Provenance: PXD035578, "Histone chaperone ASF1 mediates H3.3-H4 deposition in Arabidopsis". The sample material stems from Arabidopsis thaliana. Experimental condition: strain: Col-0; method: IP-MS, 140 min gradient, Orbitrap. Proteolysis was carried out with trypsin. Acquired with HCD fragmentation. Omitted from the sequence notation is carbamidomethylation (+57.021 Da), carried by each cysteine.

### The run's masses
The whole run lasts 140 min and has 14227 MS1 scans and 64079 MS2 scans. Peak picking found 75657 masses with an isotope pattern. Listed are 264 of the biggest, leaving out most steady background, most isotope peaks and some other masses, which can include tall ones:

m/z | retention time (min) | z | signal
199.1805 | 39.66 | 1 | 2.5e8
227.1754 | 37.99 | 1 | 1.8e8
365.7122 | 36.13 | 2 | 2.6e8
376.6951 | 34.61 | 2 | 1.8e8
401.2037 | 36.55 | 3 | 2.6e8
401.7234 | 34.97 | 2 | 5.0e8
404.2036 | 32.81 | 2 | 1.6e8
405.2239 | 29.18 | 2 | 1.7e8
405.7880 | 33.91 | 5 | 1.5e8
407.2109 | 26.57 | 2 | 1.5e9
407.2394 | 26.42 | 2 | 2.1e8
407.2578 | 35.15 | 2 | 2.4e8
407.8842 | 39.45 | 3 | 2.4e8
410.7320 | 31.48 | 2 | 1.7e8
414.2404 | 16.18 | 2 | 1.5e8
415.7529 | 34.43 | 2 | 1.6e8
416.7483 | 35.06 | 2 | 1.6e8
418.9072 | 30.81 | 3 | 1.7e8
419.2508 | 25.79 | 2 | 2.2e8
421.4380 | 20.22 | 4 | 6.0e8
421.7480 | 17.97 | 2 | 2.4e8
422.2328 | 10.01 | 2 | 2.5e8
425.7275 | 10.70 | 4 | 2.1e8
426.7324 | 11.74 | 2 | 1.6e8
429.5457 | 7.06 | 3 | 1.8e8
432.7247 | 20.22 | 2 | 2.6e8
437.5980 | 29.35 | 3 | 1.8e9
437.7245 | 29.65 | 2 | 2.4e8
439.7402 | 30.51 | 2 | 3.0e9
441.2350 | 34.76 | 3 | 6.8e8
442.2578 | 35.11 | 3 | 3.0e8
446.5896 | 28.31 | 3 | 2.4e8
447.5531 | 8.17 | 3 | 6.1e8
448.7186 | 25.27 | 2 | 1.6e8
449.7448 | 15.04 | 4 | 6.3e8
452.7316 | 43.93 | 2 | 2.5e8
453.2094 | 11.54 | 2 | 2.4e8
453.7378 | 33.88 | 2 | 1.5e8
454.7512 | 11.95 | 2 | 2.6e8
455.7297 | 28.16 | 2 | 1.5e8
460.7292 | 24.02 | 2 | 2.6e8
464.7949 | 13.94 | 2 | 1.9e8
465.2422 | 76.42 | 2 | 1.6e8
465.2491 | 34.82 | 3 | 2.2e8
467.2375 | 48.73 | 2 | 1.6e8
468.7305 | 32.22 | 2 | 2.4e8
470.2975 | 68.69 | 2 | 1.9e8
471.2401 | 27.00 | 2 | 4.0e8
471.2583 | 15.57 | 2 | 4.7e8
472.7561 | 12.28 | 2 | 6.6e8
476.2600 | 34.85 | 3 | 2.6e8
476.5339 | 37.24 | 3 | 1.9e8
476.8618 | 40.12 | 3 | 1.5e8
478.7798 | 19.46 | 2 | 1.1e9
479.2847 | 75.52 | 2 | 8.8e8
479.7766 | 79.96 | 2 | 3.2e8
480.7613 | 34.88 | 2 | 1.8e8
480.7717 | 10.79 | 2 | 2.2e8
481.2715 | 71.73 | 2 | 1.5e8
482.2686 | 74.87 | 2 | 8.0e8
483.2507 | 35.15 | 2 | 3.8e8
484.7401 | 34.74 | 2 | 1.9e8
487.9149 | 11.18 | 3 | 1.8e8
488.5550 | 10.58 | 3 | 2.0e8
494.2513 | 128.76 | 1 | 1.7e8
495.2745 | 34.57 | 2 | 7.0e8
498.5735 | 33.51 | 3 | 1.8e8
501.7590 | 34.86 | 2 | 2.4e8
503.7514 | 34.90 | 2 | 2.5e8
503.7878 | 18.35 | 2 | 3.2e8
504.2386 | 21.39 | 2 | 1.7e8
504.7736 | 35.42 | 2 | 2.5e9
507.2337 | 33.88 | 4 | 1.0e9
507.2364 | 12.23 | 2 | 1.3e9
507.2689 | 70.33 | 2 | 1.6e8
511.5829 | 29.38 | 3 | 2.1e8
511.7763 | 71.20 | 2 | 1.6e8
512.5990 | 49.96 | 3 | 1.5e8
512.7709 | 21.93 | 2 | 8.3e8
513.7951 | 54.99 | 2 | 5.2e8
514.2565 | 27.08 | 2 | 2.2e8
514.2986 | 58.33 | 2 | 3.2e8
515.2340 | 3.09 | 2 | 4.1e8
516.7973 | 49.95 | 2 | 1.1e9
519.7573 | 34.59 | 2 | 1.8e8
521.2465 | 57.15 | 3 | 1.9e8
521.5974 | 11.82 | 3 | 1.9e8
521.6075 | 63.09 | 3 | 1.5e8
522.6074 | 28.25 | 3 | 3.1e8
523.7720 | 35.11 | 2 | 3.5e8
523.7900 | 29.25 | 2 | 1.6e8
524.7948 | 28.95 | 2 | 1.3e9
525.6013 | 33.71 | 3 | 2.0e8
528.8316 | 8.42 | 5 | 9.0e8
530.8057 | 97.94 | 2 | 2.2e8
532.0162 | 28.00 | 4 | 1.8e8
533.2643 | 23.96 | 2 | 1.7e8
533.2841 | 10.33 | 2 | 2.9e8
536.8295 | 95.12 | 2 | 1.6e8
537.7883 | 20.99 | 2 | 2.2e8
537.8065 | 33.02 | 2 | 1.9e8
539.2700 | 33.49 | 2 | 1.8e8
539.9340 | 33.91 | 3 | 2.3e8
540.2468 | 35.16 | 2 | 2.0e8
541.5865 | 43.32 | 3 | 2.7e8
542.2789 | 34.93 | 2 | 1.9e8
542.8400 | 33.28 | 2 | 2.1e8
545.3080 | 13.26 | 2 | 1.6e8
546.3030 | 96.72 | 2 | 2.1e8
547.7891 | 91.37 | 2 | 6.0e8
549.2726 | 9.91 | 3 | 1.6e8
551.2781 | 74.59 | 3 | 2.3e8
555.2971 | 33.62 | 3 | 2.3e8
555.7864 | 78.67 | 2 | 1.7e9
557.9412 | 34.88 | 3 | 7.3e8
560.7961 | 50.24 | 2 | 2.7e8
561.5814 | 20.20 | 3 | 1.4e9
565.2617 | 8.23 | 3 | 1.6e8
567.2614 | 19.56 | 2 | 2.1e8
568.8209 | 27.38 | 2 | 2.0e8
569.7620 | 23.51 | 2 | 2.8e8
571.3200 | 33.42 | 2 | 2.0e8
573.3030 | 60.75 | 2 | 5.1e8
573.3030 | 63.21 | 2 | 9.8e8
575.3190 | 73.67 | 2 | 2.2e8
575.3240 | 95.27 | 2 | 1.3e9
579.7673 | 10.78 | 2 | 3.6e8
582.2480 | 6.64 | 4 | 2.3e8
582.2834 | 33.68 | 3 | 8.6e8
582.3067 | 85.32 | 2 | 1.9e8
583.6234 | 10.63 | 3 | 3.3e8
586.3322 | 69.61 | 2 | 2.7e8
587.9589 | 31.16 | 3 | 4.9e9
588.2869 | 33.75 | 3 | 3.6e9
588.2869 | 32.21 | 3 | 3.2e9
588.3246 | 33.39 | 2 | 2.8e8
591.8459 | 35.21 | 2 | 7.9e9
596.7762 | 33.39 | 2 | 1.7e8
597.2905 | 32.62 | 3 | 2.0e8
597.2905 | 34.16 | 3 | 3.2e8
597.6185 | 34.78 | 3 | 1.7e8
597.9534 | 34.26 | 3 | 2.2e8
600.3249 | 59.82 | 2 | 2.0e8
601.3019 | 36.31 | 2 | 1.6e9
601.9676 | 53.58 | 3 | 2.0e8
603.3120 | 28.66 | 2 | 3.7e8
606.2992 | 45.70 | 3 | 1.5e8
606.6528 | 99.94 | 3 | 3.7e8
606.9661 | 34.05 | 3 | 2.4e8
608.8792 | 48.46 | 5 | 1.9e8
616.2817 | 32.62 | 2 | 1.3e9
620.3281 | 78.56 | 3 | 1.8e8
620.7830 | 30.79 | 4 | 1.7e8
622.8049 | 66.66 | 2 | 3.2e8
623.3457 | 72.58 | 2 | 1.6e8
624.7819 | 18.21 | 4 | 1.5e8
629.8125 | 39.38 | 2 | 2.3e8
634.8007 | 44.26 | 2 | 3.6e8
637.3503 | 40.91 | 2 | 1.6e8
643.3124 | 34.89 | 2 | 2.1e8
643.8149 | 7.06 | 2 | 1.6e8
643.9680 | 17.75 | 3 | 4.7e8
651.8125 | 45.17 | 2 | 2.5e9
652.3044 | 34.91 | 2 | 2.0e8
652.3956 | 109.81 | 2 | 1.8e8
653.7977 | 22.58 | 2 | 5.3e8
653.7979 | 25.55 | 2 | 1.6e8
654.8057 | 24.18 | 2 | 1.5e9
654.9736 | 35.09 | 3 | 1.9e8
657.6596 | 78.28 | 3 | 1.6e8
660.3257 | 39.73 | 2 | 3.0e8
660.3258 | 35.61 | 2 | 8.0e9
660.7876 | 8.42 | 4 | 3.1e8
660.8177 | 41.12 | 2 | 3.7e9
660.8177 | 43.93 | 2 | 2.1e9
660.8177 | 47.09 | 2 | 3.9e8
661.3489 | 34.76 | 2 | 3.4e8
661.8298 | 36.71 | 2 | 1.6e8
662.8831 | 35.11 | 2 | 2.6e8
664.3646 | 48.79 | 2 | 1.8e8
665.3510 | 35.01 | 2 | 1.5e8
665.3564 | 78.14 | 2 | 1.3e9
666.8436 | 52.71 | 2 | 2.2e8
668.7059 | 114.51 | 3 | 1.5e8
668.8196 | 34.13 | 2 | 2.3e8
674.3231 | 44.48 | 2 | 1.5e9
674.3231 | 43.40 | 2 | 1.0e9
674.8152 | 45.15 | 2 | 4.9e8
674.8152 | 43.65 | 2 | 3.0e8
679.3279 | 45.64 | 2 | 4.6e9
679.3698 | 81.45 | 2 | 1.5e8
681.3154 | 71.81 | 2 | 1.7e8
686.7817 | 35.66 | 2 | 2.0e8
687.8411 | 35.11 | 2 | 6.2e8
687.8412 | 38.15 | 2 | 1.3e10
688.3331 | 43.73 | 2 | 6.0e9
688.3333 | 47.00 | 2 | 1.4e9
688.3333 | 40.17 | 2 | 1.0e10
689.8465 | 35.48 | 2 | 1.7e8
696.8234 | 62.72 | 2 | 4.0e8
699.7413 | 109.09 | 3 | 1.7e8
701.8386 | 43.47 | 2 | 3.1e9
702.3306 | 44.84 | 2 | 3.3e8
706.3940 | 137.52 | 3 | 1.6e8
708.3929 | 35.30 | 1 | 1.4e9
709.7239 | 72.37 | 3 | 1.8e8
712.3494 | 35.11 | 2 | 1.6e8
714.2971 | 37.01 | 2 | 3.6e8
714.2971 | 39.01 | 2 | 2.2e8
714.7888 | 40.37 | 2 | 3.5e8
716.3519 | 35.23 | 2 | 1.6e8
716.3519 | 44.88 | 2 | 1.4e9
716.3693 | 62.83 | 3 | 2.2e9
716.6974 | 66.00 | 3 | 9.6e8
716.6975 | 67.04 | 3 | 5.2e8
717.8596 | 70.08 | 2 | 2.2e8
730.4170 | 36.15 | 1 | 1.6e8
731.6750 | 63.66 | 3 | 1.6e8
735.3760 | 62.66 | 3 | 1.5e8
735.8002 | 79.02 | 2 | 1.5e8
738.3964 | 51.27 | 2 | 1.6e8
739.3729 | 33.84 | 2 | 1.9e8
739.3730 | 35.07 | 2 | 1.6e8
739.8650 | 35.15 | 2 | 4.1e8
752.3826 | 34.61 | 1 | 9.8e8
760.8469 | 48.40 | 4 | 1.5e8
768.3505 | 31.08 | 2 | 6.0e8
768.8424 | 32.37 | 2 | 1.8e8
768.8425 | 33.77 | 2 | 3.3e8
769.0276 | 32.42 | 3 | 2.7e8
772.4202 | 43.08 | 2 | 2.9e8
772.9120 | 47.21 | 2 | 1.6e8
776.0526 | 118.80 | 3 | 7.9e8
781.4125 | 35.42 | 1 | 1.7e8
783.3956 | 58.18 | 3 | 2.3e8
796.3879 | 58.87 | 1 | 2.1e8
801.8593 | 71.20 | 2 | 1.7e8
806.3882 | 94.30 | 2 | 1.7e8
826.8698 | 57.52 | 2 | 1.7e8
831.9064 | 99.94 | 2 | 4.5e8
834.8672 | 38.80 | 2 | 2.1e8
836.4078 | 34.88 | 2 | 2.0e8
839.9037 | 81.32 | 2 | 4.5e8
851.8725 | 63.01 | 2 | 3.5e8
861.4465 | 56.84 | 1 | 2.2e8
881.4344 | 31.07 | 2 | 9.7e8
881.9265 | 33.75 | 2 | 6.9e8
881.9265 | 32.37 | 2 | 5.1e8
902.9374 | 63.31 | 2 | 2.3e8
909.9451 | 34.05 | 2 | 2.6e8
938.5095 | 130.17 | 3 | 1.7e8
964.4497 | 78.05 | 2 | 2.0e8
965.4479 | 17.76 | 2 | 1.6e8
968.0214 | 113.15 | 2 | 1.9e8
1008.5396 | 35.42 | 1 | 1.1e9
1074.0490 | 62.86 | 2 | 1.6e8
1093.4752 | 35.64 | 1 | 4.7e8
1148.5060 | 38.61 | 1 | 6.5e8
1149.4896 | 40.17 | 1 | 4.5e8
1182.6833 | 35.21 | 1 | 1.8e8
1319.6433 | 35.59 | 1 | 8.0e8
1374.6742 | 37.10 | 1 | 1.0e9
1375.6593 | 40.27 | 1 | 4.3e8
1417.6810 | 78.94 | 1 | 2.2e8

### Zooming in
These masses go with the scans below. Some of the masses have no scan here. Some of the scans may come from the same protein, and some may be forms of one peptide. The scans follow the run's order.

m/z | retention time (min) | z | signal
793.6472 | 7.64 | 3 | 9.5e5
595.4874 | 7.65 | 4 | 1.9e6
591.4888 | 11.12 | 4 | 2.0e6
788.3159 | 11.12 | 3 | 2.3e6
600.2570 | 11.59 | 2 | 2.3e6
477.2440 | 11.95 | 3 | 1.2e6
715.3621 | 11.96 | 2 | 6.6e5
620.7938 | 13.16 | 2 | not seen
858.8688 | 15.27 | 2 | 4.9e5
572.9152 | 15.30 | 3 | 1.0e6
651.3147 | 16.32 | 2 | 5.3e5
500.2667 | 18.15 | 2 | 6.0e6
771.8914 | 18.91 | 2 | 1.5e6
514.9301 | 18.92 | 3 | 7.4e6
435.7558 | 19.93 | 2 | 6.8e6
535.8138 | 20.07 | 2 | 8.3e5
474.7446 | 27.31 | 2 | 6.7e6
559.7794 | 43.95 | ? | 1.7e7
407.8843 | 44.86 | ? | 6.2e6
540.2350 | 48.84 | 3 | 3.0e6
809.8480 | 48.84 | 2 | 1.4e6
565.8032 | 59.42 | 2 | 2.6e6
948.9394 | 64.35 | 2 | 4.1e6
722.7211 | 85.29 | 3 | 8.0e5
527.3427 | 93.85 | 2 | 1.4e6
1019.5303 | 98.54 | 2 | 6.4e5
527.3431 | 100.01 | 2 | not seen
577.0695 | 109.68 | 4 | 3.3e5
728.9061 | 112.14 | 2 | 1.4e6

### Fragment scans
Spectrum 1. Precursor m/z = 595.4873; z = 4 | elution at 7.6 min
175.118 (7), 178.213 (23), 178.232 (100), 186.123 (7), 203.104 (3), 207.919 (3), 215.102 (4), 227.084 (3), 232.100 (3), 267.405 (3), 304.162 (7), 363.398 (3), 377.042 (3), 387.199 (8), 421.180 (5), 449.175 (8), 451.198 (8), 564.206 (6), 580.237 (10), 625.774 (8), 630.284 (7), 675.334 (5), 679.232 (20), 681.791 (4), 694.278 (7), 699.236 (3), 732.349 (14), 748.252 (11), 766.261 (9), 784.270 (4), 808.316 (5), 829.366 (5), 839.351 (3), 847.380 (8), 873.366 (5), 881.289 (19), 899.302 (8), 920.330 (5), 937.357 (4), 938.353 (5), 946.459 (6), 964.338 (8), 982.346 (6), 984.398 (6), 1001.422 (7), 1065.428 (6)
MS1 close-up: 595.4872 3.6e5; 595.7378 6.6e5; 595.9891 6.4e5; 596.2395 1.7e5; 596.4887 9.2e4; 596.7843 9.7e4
ID: EAEHDDSDTEGKQENNEM[Oxidation]ER
Certainty: near certain
Runners-up: none
Protein: Sister chromatid cohesion protein PDS5 homolog A (PDS5A, B6EUB3)
Explained peaks: [(175.118, "y1+"), (304.162, "y2+"), (451.198, "y3+"), (580.237, "y4+"), (694.278, "y5+"), (808.316, "y6+"), (937.357, "y7+"), (1065.428, "y8+"), (625.774, "y10++"), (784.270, "b7+"), (899.302, "b8+"), (387.199, "y3-CH4SO+"), (630.284, "y5-CH4SO+"), (873.366, "y7-CH4SO+"), (920.330, "y7-NH3+"), (1001.422, "y8-CH4SO+"), (681.791, "y11-NH3++"), (449.175, "b4-H2O+"), (564.206, "b5-H2O+"), (679.232, "b6-H2O+"), (766.261, "b7-H2O+"), (881.289, "b8-H2O+"), (982.346, "b9-H2O+"), (938.353, "y7+ isotope")]

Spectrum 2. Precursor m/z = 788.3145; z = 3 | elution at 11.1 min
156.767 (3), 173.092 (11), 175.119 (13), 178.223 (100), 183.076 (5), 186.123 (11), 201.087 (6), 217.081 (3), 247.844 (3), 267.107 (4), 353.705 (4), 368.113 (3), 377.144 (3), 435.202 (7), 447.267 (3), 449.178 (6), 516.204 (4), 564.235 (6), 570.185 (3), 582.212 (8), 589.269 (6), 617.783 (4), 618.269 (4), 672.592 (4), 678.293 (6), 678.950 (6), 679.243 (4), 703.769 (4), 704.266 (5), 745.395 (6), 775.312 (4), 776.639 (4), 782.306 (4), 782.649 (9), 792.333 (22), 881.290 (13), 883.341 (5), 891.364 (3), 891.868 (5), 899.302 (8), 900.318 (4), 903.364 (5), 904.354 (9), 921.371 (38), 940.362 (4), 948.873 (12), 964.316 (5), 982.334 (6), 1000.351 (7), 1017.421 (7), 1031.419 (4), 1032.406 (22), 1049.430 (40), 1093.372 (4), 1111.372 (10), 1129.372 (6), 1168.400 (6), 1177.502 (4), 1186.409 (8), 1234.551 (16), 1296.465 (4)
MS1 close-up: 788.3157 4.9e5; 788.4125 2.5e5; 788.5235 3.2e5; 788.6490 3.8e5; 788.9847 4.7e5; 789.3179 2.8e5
Relative to scan 1, the neutral mass is about 16.00 Da lighter. Recurring here: scan 1's b8+ and y1+. Shifted by that mass: that scan's y3+ to 435.202, y4+ to 564.235, y5+ to 678.293, y6+ to 792.333, y7+ to 921.371.
ID: EAEHDDSDTEGKQENNEMER
Certainty: near certain
Runners-up: none
Protein: Sister chromatid cohesion protein PDS5 homolog A (PDS5A, B6EUB3)
Explained peaks: [(175.119, "y1+"), (435.202, "y3+"), (564.235, "y4+"), (678.293, "y5+"), (792.333, "y6+"), (921.371, "y7+"), (1049.430, "y8+"), (589.269, "y9++"), (1234.551, "y10+"), (617.783, "y10++"), (891.364, "y15++"), (948.873, "y16++"), (1017.421, "y17++"), (201.087, "b2+"), (582.212, "b5+"), (899.302, "b8+"), (1000.351, "b9+"), (1129.372, "b10+"), (1186.409, "b11+"), (775.312, "y6-NH3+"), (903.364, "y7-H2O+"), (904.354, "y7-NH3+"), (1031.419, "y8-H2O+"), (1032.406, "y8-NH3+"), (516.204, "y8-H2O++"), (940.362, "y16-NH3++"), (183.076, "b2-H2O+"), (449.178, "b4-H2O+"), (679.243, "b6-H2O+"), (881.290, "b8-H2O+"), (982.334, "b9-H2O+"), (1111.372, "b10-H2O+"), (1168.400, "b11-H2O+"), (173.092, "a2+"), (782.306, "parent-H2O+++"), (782.649, "parent-NH3+++"), (186.123, "internal GK"), (217.081, "internal DT"), (267.107, "internal EH"), (891.868, "y15++ isotope")]

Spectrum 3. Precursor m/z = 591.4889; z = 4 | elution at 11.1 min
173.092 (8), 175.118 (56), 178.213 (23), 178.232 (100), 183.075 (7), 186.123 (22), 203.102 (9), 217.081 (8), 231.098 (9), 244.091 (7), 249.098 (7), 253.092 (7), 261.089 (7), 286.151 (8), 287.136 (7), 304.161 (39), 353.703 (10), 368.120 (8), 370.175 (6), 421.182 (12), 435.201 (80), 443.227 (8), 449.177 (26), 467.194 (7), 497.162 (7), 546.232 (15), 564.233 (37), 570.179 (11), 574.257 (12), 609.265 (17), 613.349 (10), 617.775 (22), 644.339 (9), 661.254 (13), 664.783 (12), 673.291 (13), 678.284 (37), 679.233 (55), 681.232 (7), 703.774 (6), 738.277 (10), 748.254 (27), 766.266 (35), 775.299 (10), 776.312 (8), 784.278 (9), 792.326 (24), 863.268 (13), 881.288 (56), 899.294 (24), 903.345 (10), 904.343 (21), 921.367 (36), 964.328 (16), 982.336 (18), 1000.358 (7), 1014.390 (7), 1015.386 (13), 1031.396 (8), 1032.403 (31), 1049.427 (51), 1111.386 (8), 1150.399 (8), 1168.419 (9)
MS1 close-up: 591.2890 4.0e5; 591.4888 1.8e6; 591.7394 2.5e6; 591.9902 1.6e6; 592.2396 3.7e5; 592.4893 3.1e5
The same neutral mass as scan 2, at another charge and at about the same time. The peaks in common include scan 2's b9+, y1+, y3+, y5+, y6+, y7+, y8+ and y10++.
ID: EAEHDDSDTEGKQENNEMER
Certainty: near certain
Runners-up: none
Protein: Sister chromatid cohesion protein PDS5 homolog A (PDS5A, B6EUB3)
Explained peaks: [(175.118, "y1+"), (304.161, "y2+"), (435.201, "y3+"), (678.284, "y5+"), (792.326, "y6+"), (921.367, "y7+"), (1049.427, "y8+"), (617.775, "y10++"), (467.194, "b4+"), (784.278, "b7+"), (899.294, "b8+"), (1000.358, "b9+"), (286.151, "y2-H2O+"), (287.136, "y2-NH3+"), (546.232, "y4-H2O+"), (661.254, "y5-NH3+"), (775.299, "y6-NH3+"), (904.343, "y7-NH3+"), (1032.403, "y8-NH3+"), (609.265, "y10-NH3++"), (673.291, "y11-H2O++"), (183.075, "b2-H2O+"), (449.177, "b4-H2O+"), (679.233, "b6-H2O+"), (766.266, "b7-H2O+"), (881.288, "b8-H2O+"), (982.336, "b9-H2O+"), (1111.386, "b10-H2O+"), (173.092, "a2+"), (186.123, "internal GK"), (203.102, "internal TE-CO"), (217.081, "internal DT"), (231.098, "internal TE"), (244.091, "internal EN"), (253.092, "internal HD"), (261.089, "internal EM"), (368.120, "internal HDD"), (497.162, "internal EHDD")]

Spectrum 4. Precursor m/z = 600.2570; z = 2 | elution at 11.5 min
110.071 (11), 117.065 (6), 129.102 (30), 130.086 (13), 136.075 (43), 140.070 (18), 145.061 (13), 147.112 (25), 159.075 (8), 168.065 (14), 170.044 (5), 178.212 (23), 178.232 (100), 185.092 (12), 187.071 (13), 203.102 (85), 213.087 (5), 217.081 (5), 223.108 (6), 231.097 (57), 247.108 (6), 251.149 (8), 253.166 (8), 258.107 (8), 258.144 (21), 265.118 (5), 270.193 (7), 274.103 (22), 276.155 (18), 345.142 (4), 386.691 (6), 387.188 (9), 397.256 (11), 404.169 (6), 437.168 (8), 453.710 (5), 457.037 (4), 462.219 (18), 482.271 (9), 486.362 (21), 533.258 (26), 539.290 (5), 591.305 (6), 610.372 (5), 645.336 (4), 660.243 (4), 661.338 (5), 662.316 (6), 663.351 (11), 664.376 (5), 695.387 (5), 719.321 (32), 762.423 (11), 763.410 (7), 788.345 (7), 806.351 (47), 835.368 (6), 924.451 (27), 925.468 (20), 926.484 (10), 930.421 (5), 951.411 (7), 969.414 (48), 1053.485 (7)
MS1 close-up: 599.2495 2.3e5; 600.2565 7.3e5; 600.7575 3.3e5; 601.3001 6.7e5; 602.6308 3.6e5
ID: TEYSGEAGEEK
Certainty: near certain
Runners-up: none
Protein: Sister chromatid cohesion protein PDS5 homolog A (PDS5A, B6EUB3)
Explained peaks: [(147.112, "y1+"), (276.155, "y2+"), (462.219, "y4+"), (533.258, "y5+"), (719.321, "y7+"), (806.351, "y8+"), (969.414, "y9+"), (231.097, "b2+"), (129.102, "y1-H2O+"), (130.086, "y1-NH3+"), (258.144, "y2-H2O+"), (387.188, "y3-H2O+"), (788.345, "y8-H2O+"), (951.411, "y9-H2O+"), (213.087, "b2-H2O+"), (203.102, "a2+"), (117.065, "internal SG-CO"), (145.061, "internal SG"), (159.075, "internal GE-CO"), (187.071, "internal GE"), (258.107, "internal GEA"), (274.103, "internal SGE"), (345.142, "internal SGEA"), (437.168, "internal EYSG"), (136.075, "imm. Y")]

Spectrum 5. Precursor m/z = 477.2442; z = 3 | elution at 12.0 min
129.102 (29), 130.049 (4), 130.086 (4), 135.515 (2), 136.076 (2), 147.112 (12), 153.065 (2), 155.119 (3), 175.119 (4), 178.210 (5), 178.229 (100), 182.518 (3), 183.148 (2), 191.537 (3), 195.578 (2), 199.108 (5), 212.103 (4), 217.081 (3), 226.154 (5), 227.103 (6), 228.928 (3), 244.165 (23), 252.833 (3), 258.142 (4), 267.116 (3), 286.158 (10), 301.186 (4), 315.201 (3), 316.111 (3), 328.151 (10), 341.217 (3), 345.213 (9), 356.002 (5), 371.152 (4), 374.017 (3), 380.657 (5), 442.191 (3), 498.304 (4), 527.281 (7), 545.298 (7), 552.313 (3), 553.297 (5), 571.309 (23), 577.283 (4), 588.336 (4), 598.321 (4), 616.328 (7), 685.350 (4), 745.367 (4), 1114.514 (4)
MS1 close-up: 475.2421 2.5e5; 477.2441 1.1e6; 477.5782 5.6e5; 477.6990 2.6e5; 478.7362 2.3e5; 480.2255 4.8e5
ID: KVSETAENPETPK
Certainty: near certain
Runners-up: none
Protein: U2 small nuclear ribonucleoprotein A' (U2A', P43333)
Explained peaks: [(147.112, "y1+"), (244.165, "y2+"), (345.213, "y3+"), (571.309, "y5+"), (286.158, "y5++"), (685.350, "y6+"), (315.201, "b3+"), (616.328, "b6+"), (745.367, "b7+"), (129.102, "y1-H2O+"), (130.086, "y1-NH3+"), (226.154, "y2-H2O+"), (553.297, "y5-H2O+"), (527.281, "b5-H2O+"), (598.321, "b6-H2O+"), (588.336, "a6+"), (328.151, "internal PET"), (442.191, "internal NPET")]

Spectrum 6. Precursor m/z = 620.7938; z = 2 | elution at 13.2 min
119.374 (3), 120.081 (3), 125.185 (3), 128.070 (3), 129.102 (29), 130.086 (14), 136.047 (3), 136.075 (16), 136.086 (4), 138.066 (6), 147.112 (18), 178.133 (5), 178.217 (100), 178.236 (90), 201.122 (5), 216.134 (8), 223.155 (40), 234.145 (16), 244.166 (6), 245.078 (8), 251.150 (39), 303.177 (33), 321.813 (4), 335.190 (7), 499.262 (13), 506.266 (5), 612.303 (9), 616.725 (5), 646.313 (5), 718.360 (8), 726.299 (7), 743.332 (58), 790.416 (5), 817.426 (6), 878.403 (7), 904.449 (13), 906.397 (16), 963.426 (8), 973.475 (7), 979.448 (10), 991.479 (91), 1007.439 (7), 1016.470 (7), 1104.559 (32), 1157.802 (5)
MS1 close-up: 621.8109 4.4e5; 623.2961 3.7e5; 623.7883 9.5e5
ID: RLNDEDYTSK
Certainty: very likely
Runners-up: none
Protein: CID domain-containing protein (At5g10060, A0A5S9Y2V8)
Explained peaks: [(147.112, "y1+"), (234.145, "y2+"), (335.190, "y3+"), (499.262, "b4+"), (743.332, "b6+"), (906.397, "b7+"), (1007.439, "b8+"), (129.102, "y1-H2O+"), (130.086, "y1-NH3+"), (216.134, "y2-H2O+"), (726.299, "b6-NH3+"), (878.403, "a7+"), (979.448, "a8+"), (136.075, "imm. Y")]

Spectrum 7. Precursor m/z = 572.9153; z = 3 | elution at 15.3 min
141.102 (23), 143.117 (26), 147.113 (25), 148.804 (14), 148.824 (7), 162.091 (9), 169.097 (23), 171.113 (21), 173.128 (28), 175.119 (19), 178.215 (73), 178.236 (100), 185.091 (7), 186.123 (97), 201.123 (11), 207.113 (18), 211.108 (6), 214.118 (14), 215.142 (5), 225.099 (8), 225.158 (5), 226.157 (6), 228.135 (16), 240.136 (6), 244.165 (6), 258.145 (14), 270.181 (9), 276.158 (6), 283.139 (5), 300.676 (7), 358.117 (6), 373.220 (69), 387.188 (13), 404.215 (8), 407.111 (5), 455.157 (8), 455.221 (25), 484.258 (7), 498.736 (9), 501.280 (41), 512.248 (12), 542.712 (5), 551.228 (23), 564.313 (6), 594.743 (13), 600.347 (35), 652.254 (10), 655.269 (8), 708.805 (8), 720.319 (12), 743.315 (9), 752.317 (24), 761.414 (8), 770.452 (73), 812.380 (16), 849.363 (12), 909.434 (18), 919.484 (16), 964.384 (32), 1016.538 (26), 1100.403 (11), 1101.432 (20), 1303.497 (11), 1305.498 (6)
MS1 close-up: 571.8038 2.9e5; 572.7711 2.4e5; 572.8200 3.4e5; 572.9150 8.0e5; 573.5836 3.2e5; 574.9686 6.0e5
ID: NVSLDSHDENSDQEK
Certainty: near certain
Runners-up: none
Protein: Sister chromatid cohesion protein PDS5 homolog A (PDS5A, B6EUB3)
Explained peaks: [(147.113, "y1+"), (276.158, "y2+"), (404.215, "y3+"), (720.319, "y6+"), (849.363, "y7+"), (964.384, "y8+"), (1101.432, "y9+"), (551.228, "y9++"), (594.743, "y10++"), (1303.497, "y11+"), (652.254, "y11++"), (708.805, "y12++"), (752.317, "y13++"), (214.118, "b2+"), (258.145, "y2-H2O+"), (387.188, "y3-NH3+"), (542.712, "y9-NH3++"), (743.315, "y13-H2O++"), (283.139, "b3-H2O+"), (186.123, "a2+"), (455.157, "internal DSHD")]

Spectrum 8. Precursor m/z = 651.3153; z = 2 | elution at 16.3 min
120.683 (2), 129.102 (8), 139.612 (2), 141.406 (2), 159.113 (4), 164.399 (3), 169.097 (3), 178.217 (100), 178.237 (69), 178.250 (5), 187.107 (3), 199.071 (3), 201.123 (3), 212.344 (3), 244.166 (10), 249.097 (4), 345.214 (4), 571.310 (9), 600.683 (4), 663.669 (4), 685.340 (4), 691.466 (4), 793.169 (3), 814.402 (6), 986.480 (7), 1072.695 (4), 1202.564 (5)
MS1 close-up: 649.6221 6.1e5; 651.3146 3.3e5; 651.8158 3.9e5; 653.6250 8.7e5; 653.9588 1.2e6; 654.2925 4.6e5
Relative to scan 5, the neutral mass is about 128.09 Da lighter. Shared peaks include that scan's y2+, y3+, y5+ and y6+. Shifted by that mass: scan 5's b3+ to 187.107 (b2+ here).
ID: VSETAENPETPK
Certainty: near certain
Runners-up: none
Protein: U2 small nuclear ribonucleoprotein A' (U2A', P43333)
Explained peaks: [(244.166, "y2+"), (345.214, "y3+"), (571.310, "y5+"), (685.340, "y6+"), (814.402, "y7+"), (986.480, "y9+"), (1202.564, "y11+"), (187.107, "b2+"), (129.102, "y1-H2O+"), (169.097, "b2-H2O+"), (159.113, "a2+")]

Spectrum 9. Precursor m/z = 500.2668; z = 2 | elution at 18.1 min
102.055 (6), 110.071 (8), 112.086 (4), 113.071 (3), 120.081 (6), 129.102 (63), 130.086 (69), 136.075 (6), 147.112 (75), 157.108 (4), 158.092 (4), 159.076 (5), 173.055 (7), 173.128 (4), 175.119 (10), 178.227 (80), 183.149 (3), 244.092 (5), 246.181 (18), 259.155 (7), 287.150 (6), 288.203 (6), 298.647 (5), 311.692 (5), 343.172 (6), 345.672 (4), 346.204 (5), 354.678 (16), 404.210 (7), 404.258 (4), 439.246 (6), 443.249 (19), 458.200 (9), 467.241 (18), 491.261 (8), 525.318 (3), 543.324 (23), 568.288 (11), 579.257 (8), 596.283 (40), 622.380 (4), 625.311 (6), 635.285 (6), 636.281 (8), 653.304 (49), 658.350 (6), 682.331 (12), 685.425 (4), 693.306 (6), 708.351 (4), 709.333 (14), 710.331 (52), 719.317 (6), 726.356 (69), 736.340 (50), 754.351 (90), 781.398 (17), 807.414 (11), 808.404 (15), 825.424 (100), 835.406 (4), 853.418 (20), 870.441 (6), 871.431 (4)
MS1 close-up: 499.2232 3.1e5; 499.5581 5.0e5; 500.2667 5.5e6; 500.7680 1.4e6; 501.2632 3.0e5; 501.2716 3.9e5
ID: RFYEGTVK
Certainty: near certain
Runners-up: none
Protein: Sister chromatid cohesion protein PDS5 homolog A (PDS5A, B6EUB3)
Explained peaks: [(147.112, "y1+"), (246.181, "y2+"), (467.241, "b3+"), (596.283, "b4+"), (298.647, "b4++"), (653.304, "b5+"), (754.351, "b6+"), (853.418, "b7+"), (129.102, "y1-H2O+"), (130.086, "y1-NH3+"), (287.150, "b2-NH3+"), (579.257, "b4-NH3+"), (636.281, "b5-NH3+"), (736.340, "b6-H2O+"), (835.406, "b7-H2O+"), (439.246, "a3+"), (568.288, "a4+"), (625.311, "a5+"), (726.356, "a6+"), (825.424, "a7+"), (491.261, "parent-H2O++"), (159.076, "internal GT"), (102.055, "imm. E"), (112.086, "imm. R-NH3"), (120.081, "imm. F"), (136.075, "imm. Y")]

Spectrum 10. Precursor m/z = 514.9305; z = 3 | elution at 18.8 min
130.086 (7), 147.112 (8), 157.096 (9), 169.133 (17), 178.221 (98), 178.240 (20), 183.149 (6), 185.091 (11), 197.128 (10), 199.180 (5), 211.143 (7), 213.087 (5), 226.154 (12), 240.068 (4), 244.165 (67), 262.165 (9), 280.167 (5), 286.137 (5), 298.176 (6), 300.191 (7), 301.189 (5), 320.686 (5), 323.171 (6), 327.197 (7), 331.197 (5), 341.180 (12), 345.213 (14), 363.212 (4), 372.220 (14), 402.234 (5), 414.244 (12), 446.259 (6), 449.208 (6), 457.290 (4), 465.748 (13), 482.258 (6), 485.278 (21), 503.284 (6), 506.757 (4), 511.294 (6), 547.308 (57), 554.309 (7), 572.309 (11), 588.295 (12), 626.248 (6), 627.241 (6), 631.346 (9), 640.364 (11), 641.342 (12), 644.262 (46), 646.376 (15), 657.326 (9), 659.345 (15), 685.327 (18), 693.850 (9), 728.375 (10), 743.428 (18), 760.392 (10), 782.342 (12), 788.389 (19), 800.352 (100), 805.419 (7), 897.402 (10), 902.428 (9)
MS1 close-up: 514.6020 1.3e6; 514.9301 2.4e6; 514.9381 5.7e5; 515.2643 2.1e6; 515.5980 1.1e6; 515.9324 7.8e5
ID: GVQRDEDPVTTTPK
Certainty: near certain
Runners-up: none
Protein: Sister chromatid cohesion protein PDS5 homolog A (PDS5A, B6EUB3)
Explained peaks: [(147.112, "y1+"), (244.165, "y2+"), (345.213, "y3+"), (446.259, "y4+"), (547.308, "y5+"), (646.376, "y6+"), (743.428, "y7+"), (372.220, "y7++"), (693.850, "y12++"), (157.096, "b2+"), (685.327, "b6+"), (800.352, "b7+"), (897.402, "b8+"), (449.208, "b8++"), (130.086, "y1-NH3+"), (226.154, "y2-H2O+"), (363.212, "y7-H2O++"), (782.342, "b7-H2O+"), (657.326, "a6+"), (169.133, "internal PV-CO"), (185.091, "internal DP-CO"), (197.128, "internal PV"), (213.087, "internal DP"), (280.167, "internal PVT-H2O"), (298.176, "internal PVT")]

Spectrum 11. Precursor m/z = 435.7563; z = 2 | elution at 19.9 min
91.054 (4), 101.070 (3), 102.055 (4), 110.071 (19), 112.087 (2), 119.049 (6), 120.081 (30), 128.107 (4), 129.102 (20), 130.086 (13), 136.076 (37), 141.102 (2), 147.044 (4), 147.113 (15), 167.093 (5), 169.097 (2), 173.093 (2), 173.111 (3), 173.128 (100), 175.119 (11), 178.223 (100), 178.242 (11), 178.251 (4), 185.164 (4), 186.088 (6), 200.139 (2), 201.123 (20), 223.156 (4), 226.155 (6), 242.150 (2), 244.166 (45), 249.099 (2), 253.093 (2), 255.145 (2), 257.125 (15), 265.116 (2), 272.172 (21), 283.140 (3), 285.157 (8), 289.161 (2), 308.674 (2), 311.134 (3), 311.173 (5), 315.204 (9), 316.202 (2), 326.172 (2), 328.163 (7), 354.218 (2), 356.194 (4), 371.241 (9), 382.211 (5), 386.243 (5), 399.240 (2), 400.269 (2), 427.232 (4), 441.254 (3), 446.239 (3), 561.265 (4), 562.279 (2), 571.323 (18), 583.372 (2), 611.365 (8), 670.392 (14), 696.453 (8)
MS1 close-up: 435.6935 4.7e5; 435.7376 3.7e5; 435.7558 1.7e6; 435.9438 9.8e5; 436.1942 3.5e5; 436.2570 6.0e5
ID: unidentified

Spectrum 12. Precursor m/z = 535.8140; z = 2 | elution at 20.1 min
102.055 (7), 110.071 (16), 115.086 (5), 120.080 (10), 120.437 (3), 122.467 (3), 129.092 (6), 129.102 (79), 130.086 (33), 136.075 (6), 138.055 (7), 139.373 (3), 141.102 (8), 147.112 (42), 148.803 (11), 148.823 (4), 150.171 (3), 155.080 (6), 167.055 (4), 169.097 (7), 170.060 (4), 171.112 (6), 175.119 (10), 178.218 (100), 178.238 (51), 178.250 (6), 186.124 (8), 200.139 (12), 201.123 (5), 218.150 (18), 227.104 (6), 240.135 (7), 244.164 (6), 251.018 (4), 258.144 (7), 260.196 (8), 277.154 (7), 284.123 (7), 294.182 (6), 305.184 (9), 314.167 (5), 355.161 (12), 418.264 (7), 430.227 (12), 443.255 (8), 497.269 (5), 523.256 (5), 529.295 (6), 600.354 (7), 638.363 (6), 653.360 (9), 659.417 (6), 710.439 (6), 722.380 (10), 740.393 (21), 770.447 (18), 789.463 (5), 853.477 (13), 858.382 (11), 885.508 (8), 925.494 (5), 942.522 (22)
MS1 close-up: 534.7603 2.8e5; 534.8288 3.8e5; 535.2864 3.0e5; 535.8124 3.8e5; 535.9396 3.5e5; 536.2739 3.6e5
ID: KGPEQISIAK
Certainty: near certain
Runners-up: none
Protein: Transcription factor GTE2 (GTE2, Q9LXA7)
Explained peaks: [(147.112, "y1+"), (218.150, "y2+"), (418.264, "y4+"), (659.417, "y6+"), (885.508, "y8+"), (443.255, "y8++"), (942.522, "y9+"), (186.124, "b2+"), (653.360, "b6+"), (740.393, "b7+"), (853.477, "b8+"), (129.102, "y1-H2O+"), (130.086, "y1-NH3+"), (200.139, "y2-H2O+"), (201.123, "y2-NH3+"), (770.447, "y7-H2O+"), (925.494, "y9-NH3+"), (169.097, "b2-NH3+"), (523.256, "b5-NH3+"), (722.380, "b7-H2O+"), (284.123, "internal GPE"), (355.161, "internal PEQ"), (102.055, "imm. E")]

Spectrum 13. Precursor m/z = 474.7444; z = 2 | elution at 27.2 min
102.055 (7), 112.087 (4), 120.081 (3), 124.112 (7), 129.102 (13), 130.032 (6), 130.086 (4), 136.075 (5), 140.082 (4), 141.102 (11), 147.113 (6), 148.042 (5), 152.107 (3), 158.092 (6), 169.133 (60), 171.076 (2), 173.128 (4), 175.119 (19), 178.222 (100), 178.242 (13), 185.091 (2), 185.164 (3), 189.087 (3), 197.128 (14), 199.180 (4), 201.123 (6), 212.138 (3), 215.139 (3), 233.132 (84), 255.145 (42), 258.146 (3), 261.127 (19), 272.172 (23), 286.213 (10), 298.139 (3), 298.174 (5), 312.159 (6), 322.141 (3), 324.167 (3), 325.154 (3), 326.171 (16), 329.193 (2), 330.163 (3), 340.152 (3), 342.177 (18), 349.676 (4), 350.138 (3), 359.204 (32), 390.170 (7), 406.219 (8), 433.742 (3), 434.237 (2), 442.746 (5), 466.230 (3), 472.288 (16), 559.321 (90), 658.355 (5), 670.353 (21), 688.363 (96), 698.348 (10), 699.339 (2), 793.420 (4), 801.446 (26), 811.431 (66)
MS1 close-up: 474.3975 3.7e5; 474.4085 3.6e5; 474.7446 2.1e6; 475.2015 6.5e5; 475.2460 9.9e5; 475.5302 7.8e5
ID: M[Oxidation]LESISPR
Certainty: near certain
Runners-up: none
Protein: Sister chromatid cohesion protein PDS5 homolog A (PDS5A, B6EUB3)
Explained peaks: [(175.119, "y1+"), (272.172, "y2+"), (359.204, "y3+"), (472.288, "y4+"), (559.321, "y5+"), (688.363, "y6+"), (801.446, "y7+"), (261.127, "b2+"), (390.170, "b3+"), (158.092, "y1-NH3+"), (255.145, "y2-NH3+"), (342.177, "y3-NH3+"), (670.353, "y6-H2O+"), (197.128, "b2-CH4SO+"), (326.171, "b3-CH4SO+"), (233.132, "a2+"), (442.746, "parent-CH4SO++"), (466.230, "parent-NH3++"), (173.128, "internal SI-CO"), (185.091, "internal SP"), (201.123, "internal SI"), (298.174, "internal ISP"), (102.055, "imm. E"), (112.087, "imm. R-NH3")]

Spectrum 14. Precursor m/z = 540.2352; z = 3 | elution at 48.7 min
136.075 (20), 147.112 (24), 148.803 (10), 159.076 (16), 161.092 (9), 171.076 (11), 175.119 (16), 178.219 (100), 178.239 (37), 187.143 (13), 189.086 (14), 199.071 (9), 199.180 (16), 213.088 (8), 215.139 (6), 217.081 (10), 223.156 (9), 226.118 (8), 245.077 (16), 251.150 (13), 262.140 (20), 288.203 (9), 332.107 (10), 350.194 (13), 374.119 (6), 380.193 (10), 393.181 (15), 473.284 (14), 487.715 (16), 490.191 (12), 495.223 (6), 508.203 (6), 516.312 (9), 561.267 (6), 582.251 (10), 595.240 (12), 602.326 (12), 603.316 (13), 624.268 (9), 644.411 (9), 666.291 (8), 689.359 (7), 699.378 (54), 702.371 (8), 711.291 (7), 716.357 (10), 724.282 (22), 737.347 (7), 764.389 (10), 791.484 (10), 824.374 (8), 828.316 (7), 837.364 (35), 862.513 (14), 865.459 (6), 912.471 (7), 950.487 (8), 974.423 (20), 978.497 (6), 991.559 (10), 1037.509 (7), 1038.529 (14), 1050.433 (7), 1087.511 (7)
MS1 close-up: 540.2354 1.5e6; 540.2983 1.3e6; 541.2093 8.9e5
ID: ASEDELHLESDMDK
Certainty: near certain
Runners-up: none
Protein: Sister chromatid cohesion protein PDS5 homolog A (PDS5A, B6EUB3)
Explained peaks: [(147.112, "y1+"), (262.140, "y2+"), (393.181, "y3+"), (508.203, "y4+"), (595.240, "y5+"), (724.282, "y6+"), (837.364, "y7+"), (974.423, "y8+"), (487.715, "y8++"), (1087.511, "y9+"), (666.291, "y11++"), (159.076, "b2+"), (490.191, "y4-H2O+"), (332.107, "internal SED"), (374.119, "internal EDE"), (380.193, "internal ELH"), (495.223, "internal DELH")]

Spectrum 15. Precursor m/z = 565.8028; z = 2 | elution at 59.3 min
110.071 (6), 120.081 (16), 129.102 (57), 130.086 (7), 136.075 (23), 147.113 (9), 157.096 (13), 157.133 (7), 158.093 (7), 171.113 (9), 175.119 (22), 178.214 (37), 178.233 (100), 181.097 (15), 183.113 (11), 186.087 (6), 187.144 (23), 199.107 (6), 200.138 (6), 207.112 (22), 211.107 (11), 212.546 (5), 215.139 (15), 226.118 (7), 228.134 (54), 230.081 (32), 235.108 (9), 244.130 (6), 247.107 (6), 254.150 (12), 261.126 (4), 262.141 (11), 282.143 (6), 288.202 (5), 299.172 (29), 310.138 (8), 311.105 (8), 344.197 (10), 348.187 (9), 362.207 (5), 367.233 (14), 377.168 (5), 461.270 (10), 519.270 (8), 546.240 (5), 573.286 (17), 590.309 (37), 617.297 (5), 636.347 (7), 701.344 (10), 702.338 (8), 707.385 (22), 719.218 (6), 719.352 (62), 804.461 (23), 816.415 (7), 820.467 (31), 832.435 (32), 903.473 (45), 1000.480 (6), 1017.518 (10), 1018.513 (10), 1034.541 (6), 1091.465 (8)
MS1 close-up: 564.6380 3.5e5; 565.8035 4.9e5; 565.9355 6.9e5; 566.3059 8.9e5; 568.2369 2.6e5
ID: LNALEACALR
Certainty: long shot
Runners-up: LNAIEACAIR, long shot; LNAIEACALR, long shot; LNALEACAIR, long shot
Protein: Gamma-interferon-responsive lysosomal thiol protein (GILT, Q9SV73)
Explained peaks (first sequence): [(175.119, "y1+"), (288.202, "y2+"), (519.270, "y4+"), (590.309, "y5+"), (719.352, "y6+"), (832.435, "y7+"), (903.473, "y8+"), (1017.518, "y9+"), (228.134, "b2+"), (299.172, "b3+"), (158.093, "y1-NH3+"), (573.286, "y5-NH3+"), (701.344, "y6-H2O+"), (1000.480, "y9-NH3+"), (211.107, "b2-NH3+"), (282.143, "b3-NH3+"), (200.138, "a2+"), (1018.513, "y9+ isotope")]

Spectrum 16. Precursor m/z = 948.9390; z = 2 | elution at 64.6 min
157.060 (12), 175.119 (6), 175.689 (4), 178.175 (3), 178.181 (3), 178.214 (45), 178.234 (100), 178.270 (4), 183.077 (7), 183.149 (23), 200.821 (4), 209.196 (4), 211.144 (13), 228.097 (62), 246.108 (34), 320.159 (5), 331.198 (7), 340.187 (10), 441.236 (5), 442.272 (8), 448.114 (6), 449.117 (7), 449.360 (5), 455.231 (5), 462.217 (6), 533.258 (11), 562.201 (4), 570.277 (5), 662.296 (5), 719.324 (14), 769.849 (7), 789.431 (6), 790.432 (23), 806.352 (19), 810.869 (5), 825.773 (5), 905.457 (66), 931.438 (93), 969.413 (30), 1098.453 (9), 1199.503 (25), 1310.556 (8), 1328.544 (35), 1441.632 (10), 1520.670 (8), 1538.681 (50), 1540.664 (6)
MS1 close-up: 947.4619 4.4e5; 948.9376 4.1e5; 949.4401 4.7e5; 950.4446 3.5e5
Relative to scan 4, this peptide measures about 697.36 Da heavier. Recurring here: that scan's y4+, y5+, y7+, y8+ and y9+.
ID: SSALPIETEYSGEAGEEK
Certainty: near certain
Runners-up: none
Protein: a variant or close relative of Sister chromatid cohesion protein PDS5 homolog A (PDS5A, B6EUB3)
Explained peaks: [(462.217, "y4+"), (533.258, "y5+"), (662.296, "y6+"), (719.324, "y7+"), (806.352, "y8+"), (969.413, "y9+"), (1098.453, "y10+"), (1199.503, "y11+"), (1328.544, "y12+"), (1441.632, "y13+"), (1538.681, "y14+"), (769.849, "y14++"), (246.108, "b3+"), (1520.670, "y14-H2O+"), (157.060, "b2-H2O+"), (228.097, "b3-H2O+"), (183.149, "internal LP-CO"), (211.144, "internal LP"), (340.187, "internal PIE"), (441.236, "internal PIET"), (570.277, "internal PIETE")]

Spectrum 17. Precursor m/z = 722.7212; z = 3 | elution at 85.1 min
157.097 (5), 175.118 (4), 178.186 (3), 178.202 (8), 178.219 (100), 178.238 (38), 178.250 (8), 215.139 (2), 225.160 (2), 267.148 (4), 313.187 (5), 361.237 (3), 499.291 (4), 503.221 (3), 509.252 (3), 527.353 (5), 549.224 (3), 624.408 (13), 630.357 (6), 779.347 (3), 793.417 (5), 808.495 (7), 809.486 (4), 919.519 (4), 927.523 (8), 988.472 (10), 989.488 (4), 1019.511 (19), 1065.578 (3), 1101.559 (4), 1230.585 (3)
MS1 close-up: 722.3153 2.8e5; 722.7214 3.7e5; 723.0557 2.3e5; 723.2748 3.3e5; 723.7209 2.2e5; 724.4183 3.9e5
ID: KEAAVCLSELEQSPPPAVLK
Certainty: very likely
Runners-up: none
Protein: Sister chromatid cohesion protein PDS5 homolog A (PDS5A, B6EUB3)
Explained peaks: [(527.353, "y5+"), (624.408, "y6+"), (361.237, "y7++"), (808.495, "y8+"), (1065.578, "y10+"), (1019.511, "y19++"), (499.291, "b5+"), (988.472, "b9+"), (1101.559, "b10+"), (1230.585, "b11+"), (919.519, "y9-NH3+")]

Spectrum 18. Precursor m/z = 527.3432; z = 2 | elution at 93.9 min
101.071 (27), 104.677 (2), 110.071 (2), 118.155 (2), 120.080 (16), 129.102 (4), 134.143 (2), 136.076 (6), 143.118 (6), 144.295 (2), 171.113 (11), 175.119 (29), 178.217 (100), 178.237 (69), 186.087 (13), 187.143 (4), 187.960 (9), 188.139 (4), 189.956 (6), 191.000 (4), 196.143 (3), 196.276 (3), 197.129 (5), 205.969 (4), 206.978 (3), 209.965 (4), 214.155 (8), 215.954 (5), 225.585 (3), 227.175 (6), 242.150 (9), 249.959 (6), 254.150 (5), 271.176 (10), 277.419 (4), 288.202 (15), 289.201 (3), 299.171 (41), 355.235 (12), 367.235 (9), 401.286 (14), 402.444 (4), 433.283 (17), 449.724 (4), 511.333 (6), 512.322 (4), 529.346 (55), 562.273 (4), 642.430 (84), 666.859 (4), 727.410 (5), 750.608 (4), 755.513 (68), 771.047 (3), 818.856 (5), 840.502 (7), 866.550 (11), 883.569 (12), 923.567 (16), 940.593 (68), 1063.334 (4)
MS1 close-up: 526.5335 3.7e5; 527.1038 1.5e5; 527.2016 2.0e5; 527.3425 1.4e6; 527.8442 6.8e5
ID: LGQLIQILR
Certainty: toss-up
Runners-up: LGQLLQILR, toss-up
Protein: Transcription factor GTE2 (GTE2, Q9LXA7) (or a close relative)
Explained peaks (first sequence): [(175.119, "y1+"), (288.202, "y2+"), (401.286, "y3+"), (529.346, "y4+"), (642.430, "y5+"), (755.513, "y6+"), (883.569, "y7+"), (940.593, "y8+"), (171.113, "b2+"), (299.171, "b3+"), (511.333, "y4-H2O+"), (512.322, "y4-NH3+"), (866.550, "y7-NH3+"), (923.567, "y8-NH3+"), (143.118, "a2+"), (271.176, "a3+"), (186.087, "internal GQ"), (214.155, "internal QL-CO"), (227.175, "internal LI"), (242.150, "internal QL"), (355.235, "internal QLI"), (101.071, "imm. Q")]

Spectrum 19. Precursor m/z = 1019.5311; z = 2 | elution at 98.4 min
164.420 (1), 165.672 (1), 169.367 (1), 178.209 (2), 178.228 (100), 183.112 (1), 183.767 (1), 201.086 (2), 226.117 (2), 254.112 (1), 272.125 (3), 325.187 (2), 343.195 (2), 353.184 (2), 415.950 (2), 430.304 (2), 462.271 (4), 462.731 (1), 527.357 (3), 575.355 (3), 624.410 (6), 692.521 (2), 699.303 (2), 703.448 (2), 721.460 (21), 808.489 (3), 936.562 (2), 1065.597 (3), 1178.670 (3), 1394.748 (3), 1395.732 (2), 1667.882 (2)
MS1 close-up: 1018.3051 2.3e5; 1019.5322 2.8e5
Against scan 17, this peptide measures about 128.09 Da lighter. The peaks in common include scan 17's y5+, y6+, y8+ and y10+.
ID: EAAVCLSELEQSPPPAVLK
Certainty: near certain
Runners-up: none
Protein: Sister chromatid cohesion protein PDS5 homolog A (PDS5A, B6EUB3)
Explained peaks: [(430.304, "y4+"), (527.357, "y5+"), (624.410, "y6+"), (721.460, "y7+"), (808.489, "y8+"), (936.562, "y9+"), (1065.597, "y10+"), (1178.670, "y11+"), (1394.748, "y13+"), (1667.882, "y15+"), (201.086, "b2+"), (272.125, "b3+"), (254.112, "b3-H2O+"), (353.184, "b4-H2O+"), (462.271, "internal PPPAV"), (575.355, "internal PPPAVL")]

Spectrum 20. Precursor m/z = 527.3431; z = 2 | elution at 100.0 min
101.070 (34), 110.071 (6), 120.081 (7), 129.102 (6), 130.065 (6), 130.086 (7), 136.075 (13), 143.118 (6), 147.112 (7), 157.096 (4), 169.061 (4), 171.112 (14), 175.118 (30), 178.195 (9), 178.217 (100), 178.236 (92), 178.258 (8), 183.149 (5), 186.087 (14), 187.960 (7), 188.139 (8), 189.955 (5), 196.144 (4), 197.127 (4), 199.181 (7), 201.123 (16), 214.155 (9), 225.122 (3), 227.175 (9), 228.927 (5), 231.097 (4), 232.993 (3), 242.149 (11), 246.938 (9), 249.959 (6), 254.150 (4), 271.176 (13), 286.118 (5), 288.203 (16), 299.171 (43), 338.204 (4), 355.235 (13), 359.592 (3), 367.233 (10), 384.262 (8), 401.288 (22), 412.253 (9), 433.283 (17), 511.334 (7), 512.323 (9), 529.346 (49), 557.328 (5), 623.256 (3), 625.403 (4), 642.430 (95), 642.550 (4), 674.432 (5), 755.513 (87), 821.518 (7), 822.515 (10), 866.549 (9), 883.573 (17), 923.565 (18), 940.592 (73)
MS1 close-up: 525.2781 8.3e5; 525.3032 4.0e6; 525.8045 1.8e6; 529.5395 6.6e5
ID: LGQLIQILR
Certainty: toss-up
Runners-up: LGQLLQILR, toss-up
Protein: Transcription factor GTE2 (GTE2, Q9LXA7) (or a close relative)
Explained peaks (first sequence): [(175.118, "y1+"), (288.203, "y2+"), (401.288, "y3+"), (529.346, "y4+"), (642.430, "y5+"), (755.513, "y6+"), (883.573, "y7+"), (940.592, "y8+"), (171.112, "b2+"), (299.171, "b3+"), (412.253, "b4+"), (384.262, "y3-NH3+"), (511.334, "y4-H2O+"), (512.323, "y4-NH3+"), (625.403, "y5-NH3+"), (866.549, "y7-NH3+"), (923.565, "y8-NH3+"), (143.118, "a2+"), (271.176, "a3+"), (186.087, "internal GQ"), (199.181, "internal LI-CO"), (214.155, "internal QL-CO"), (227.175, "internal LI"), (242.149, "internal QL"), (355.235, "internal QLI"), (101.070, "imm. Q")]

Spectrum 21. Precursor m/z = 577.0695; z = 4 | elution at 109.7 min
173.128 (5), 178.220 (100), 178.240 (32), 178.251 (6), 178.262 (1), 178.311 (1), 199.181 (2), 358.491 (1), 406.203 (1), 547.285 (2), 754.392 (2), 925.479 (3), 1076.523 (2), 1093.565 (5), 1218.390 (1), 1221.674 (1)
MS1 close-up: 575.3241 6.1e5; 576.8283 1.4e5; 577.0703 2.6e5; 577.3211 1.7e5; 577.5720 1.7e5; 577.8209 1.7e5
ID: SIQPFLDAVIKPEILNHQDK
Certainty: toss-up
Runners-up: none
Protein: Sister chromatid cohesion protein PDS5 homolog A (PDS5A, B6EUB3), if the peptide is right
Explained peaks: [(754.392, "y6+"), (1093.565, "y9+"), (547.285, "y9++"), (1221.674, "y10+"), (1076.523, "y9-NH3+"), (173.128, "a2+")]

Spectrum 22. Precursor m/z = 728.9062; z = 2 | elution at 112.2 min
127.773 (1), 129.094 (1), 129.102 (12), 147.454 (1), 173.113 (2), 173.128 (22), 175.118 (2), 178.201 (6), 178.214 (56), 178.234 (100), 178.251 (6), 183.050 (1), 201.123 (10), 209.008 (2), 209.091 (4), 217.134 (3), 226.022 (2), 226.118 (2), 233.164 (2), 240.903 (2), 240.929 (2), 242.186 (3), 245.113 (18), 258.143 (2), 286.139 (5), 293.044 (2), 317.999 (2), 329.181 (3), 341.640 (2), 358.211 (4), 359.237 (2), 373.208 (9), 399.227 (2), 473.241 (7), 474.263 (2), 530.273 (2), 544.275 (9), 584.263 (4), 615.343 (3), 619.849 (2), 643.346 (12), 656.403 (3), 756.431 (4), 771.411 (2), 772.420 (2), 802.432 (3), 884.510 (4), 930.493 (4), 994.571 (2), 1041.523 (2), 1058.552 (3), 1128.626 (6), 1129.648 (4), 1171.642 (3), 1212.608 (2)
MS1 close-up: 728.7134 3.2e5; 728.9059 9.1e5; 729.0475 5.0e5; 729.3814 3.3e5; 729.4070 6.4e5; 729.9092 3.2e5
ID: SIQPFLDAVIKPE
Certainty: near certain
Runners-up: none
Protein: Sister chromatid cohesion protein PDS5 homolog A (PDS5A, B6EUB3)
Explained peaks: [(245.113, "y2+"), (373.208, "y3+"), (656.403, "y6+"), (884.510, "y8+"), (1128.626, "y10+"), (201.123, "b2+"), (329.181, "b3+"), (619.849, "y11-H2O++"), (173.128, "a2+"), (286.139, "internal DAV"), (358.211, "internal PFL"), (473.241, "internal PFLD"), (544.275, "internal PFLDA"), (643.346, "internal PFLDAV")]

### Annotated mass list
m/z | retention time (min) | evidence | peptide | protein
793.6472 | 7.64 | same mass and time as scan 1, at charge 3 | EAEHDDSDTEGKQENNEM[Oxidation]ER | PDS5A
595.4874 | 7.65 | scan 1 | EAEHDDSDTEGKQENNEM[Oxidation]ER | PDS5A
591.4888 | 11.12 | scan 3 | EAEHDDSDTEGKQENNEMER | PDS5A
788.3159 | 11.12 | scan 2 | EAEHDDSDTEGKQENNEMER | PDS5A
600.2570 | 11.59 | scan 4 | TEYSGEAGEEK | PDS5A
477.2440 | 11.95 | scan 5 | KVSETAENPETPK | U2A'
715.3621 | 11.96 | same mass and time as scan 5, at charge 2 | KVSETAENPETPK | U2A'
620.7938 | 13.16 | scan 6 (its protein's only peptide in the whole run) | RLNDEDYTSK | CID domain-containing protein (A0A5S9Y2V8) (rests on one peptide)
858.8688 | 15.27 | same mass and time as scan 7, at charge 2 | NVSLDSHDENSDQEK | PDS5A
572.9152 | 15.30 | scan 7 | NVSLDSHDENSDQEK | PDS5A
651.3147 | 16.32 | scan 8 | VSETAENPETPK | U2A'
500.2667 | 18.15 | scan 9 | RFYEGTVK | PDS5A
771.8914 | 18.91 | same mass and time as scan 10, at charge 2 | GVQRDEDPVTTTPK | PDS5A
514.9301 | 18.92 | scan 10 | GVQRDEDPVTTTPK | PDS5A
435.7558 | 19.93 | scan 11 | no label | -
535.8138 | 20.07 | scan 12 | KGPEQISIAK | GTE2
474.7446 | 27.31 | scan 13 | M[Oxidation]LESISPR | PDS5A
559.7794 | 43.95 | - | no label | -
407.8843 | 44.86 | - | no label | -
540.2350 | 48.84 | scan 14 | ASEDELHLESDMDK | PDS5A
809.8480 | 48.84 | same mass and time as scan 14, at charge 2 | ASEDELHLESDMDK | PDS5A
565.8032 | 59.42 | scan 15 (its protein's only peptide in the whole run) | LNALEACALR (I or L uncertain) | GILT (rests on one peptide)
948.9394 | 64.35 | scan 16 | SSALPIETEYSGEAGEEK | a variant or close relative of PDS5A
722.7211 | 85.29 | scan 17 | KEAAVCLSELEQSPPPAVLK | PDS5A
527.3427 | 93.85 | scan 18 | LGQLIQILR (I or L uncertain) | GTE2 (or a close relative)
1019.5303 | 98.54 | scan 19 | EAAVCLSELEQSPPPAVLK | PDS5A
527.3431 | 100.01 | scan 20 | LGQLIQILR (I or L uncertain) | GTE2 (or a close relative)
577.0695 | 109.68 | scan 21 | SIQPFLDAVIKPEILNHQDK (uncertain) | PDS5A, if the peptide is right
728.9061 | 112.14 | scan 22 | SIQPFLDAVIKPE | PDS5A

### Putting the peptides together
- Scans 1, 2, 3, 4, 7, 9, 10, 13, 14, 16, 17, 19 and 22: 11 peptides of Sister chromatid cohesion protein PDS5 homolog A (PDS5A, B6EUB3) or of its close relatives. Scan 21 may belong here too.
- Scans 5 and 8: 2 peptides of U2 small nuclear ribonucleoprotein A' (U2A', P43333). These scans cover residues 181-193 of its 249 residues.
- Scans 12, 18 and 20: 2 peptides of Transcription factor GTE2 (GTE2, Q9LXA7). These scans cover residues 313-322 and 419-427 of its 581 residues. 1 of the peptides could also come from a close relative.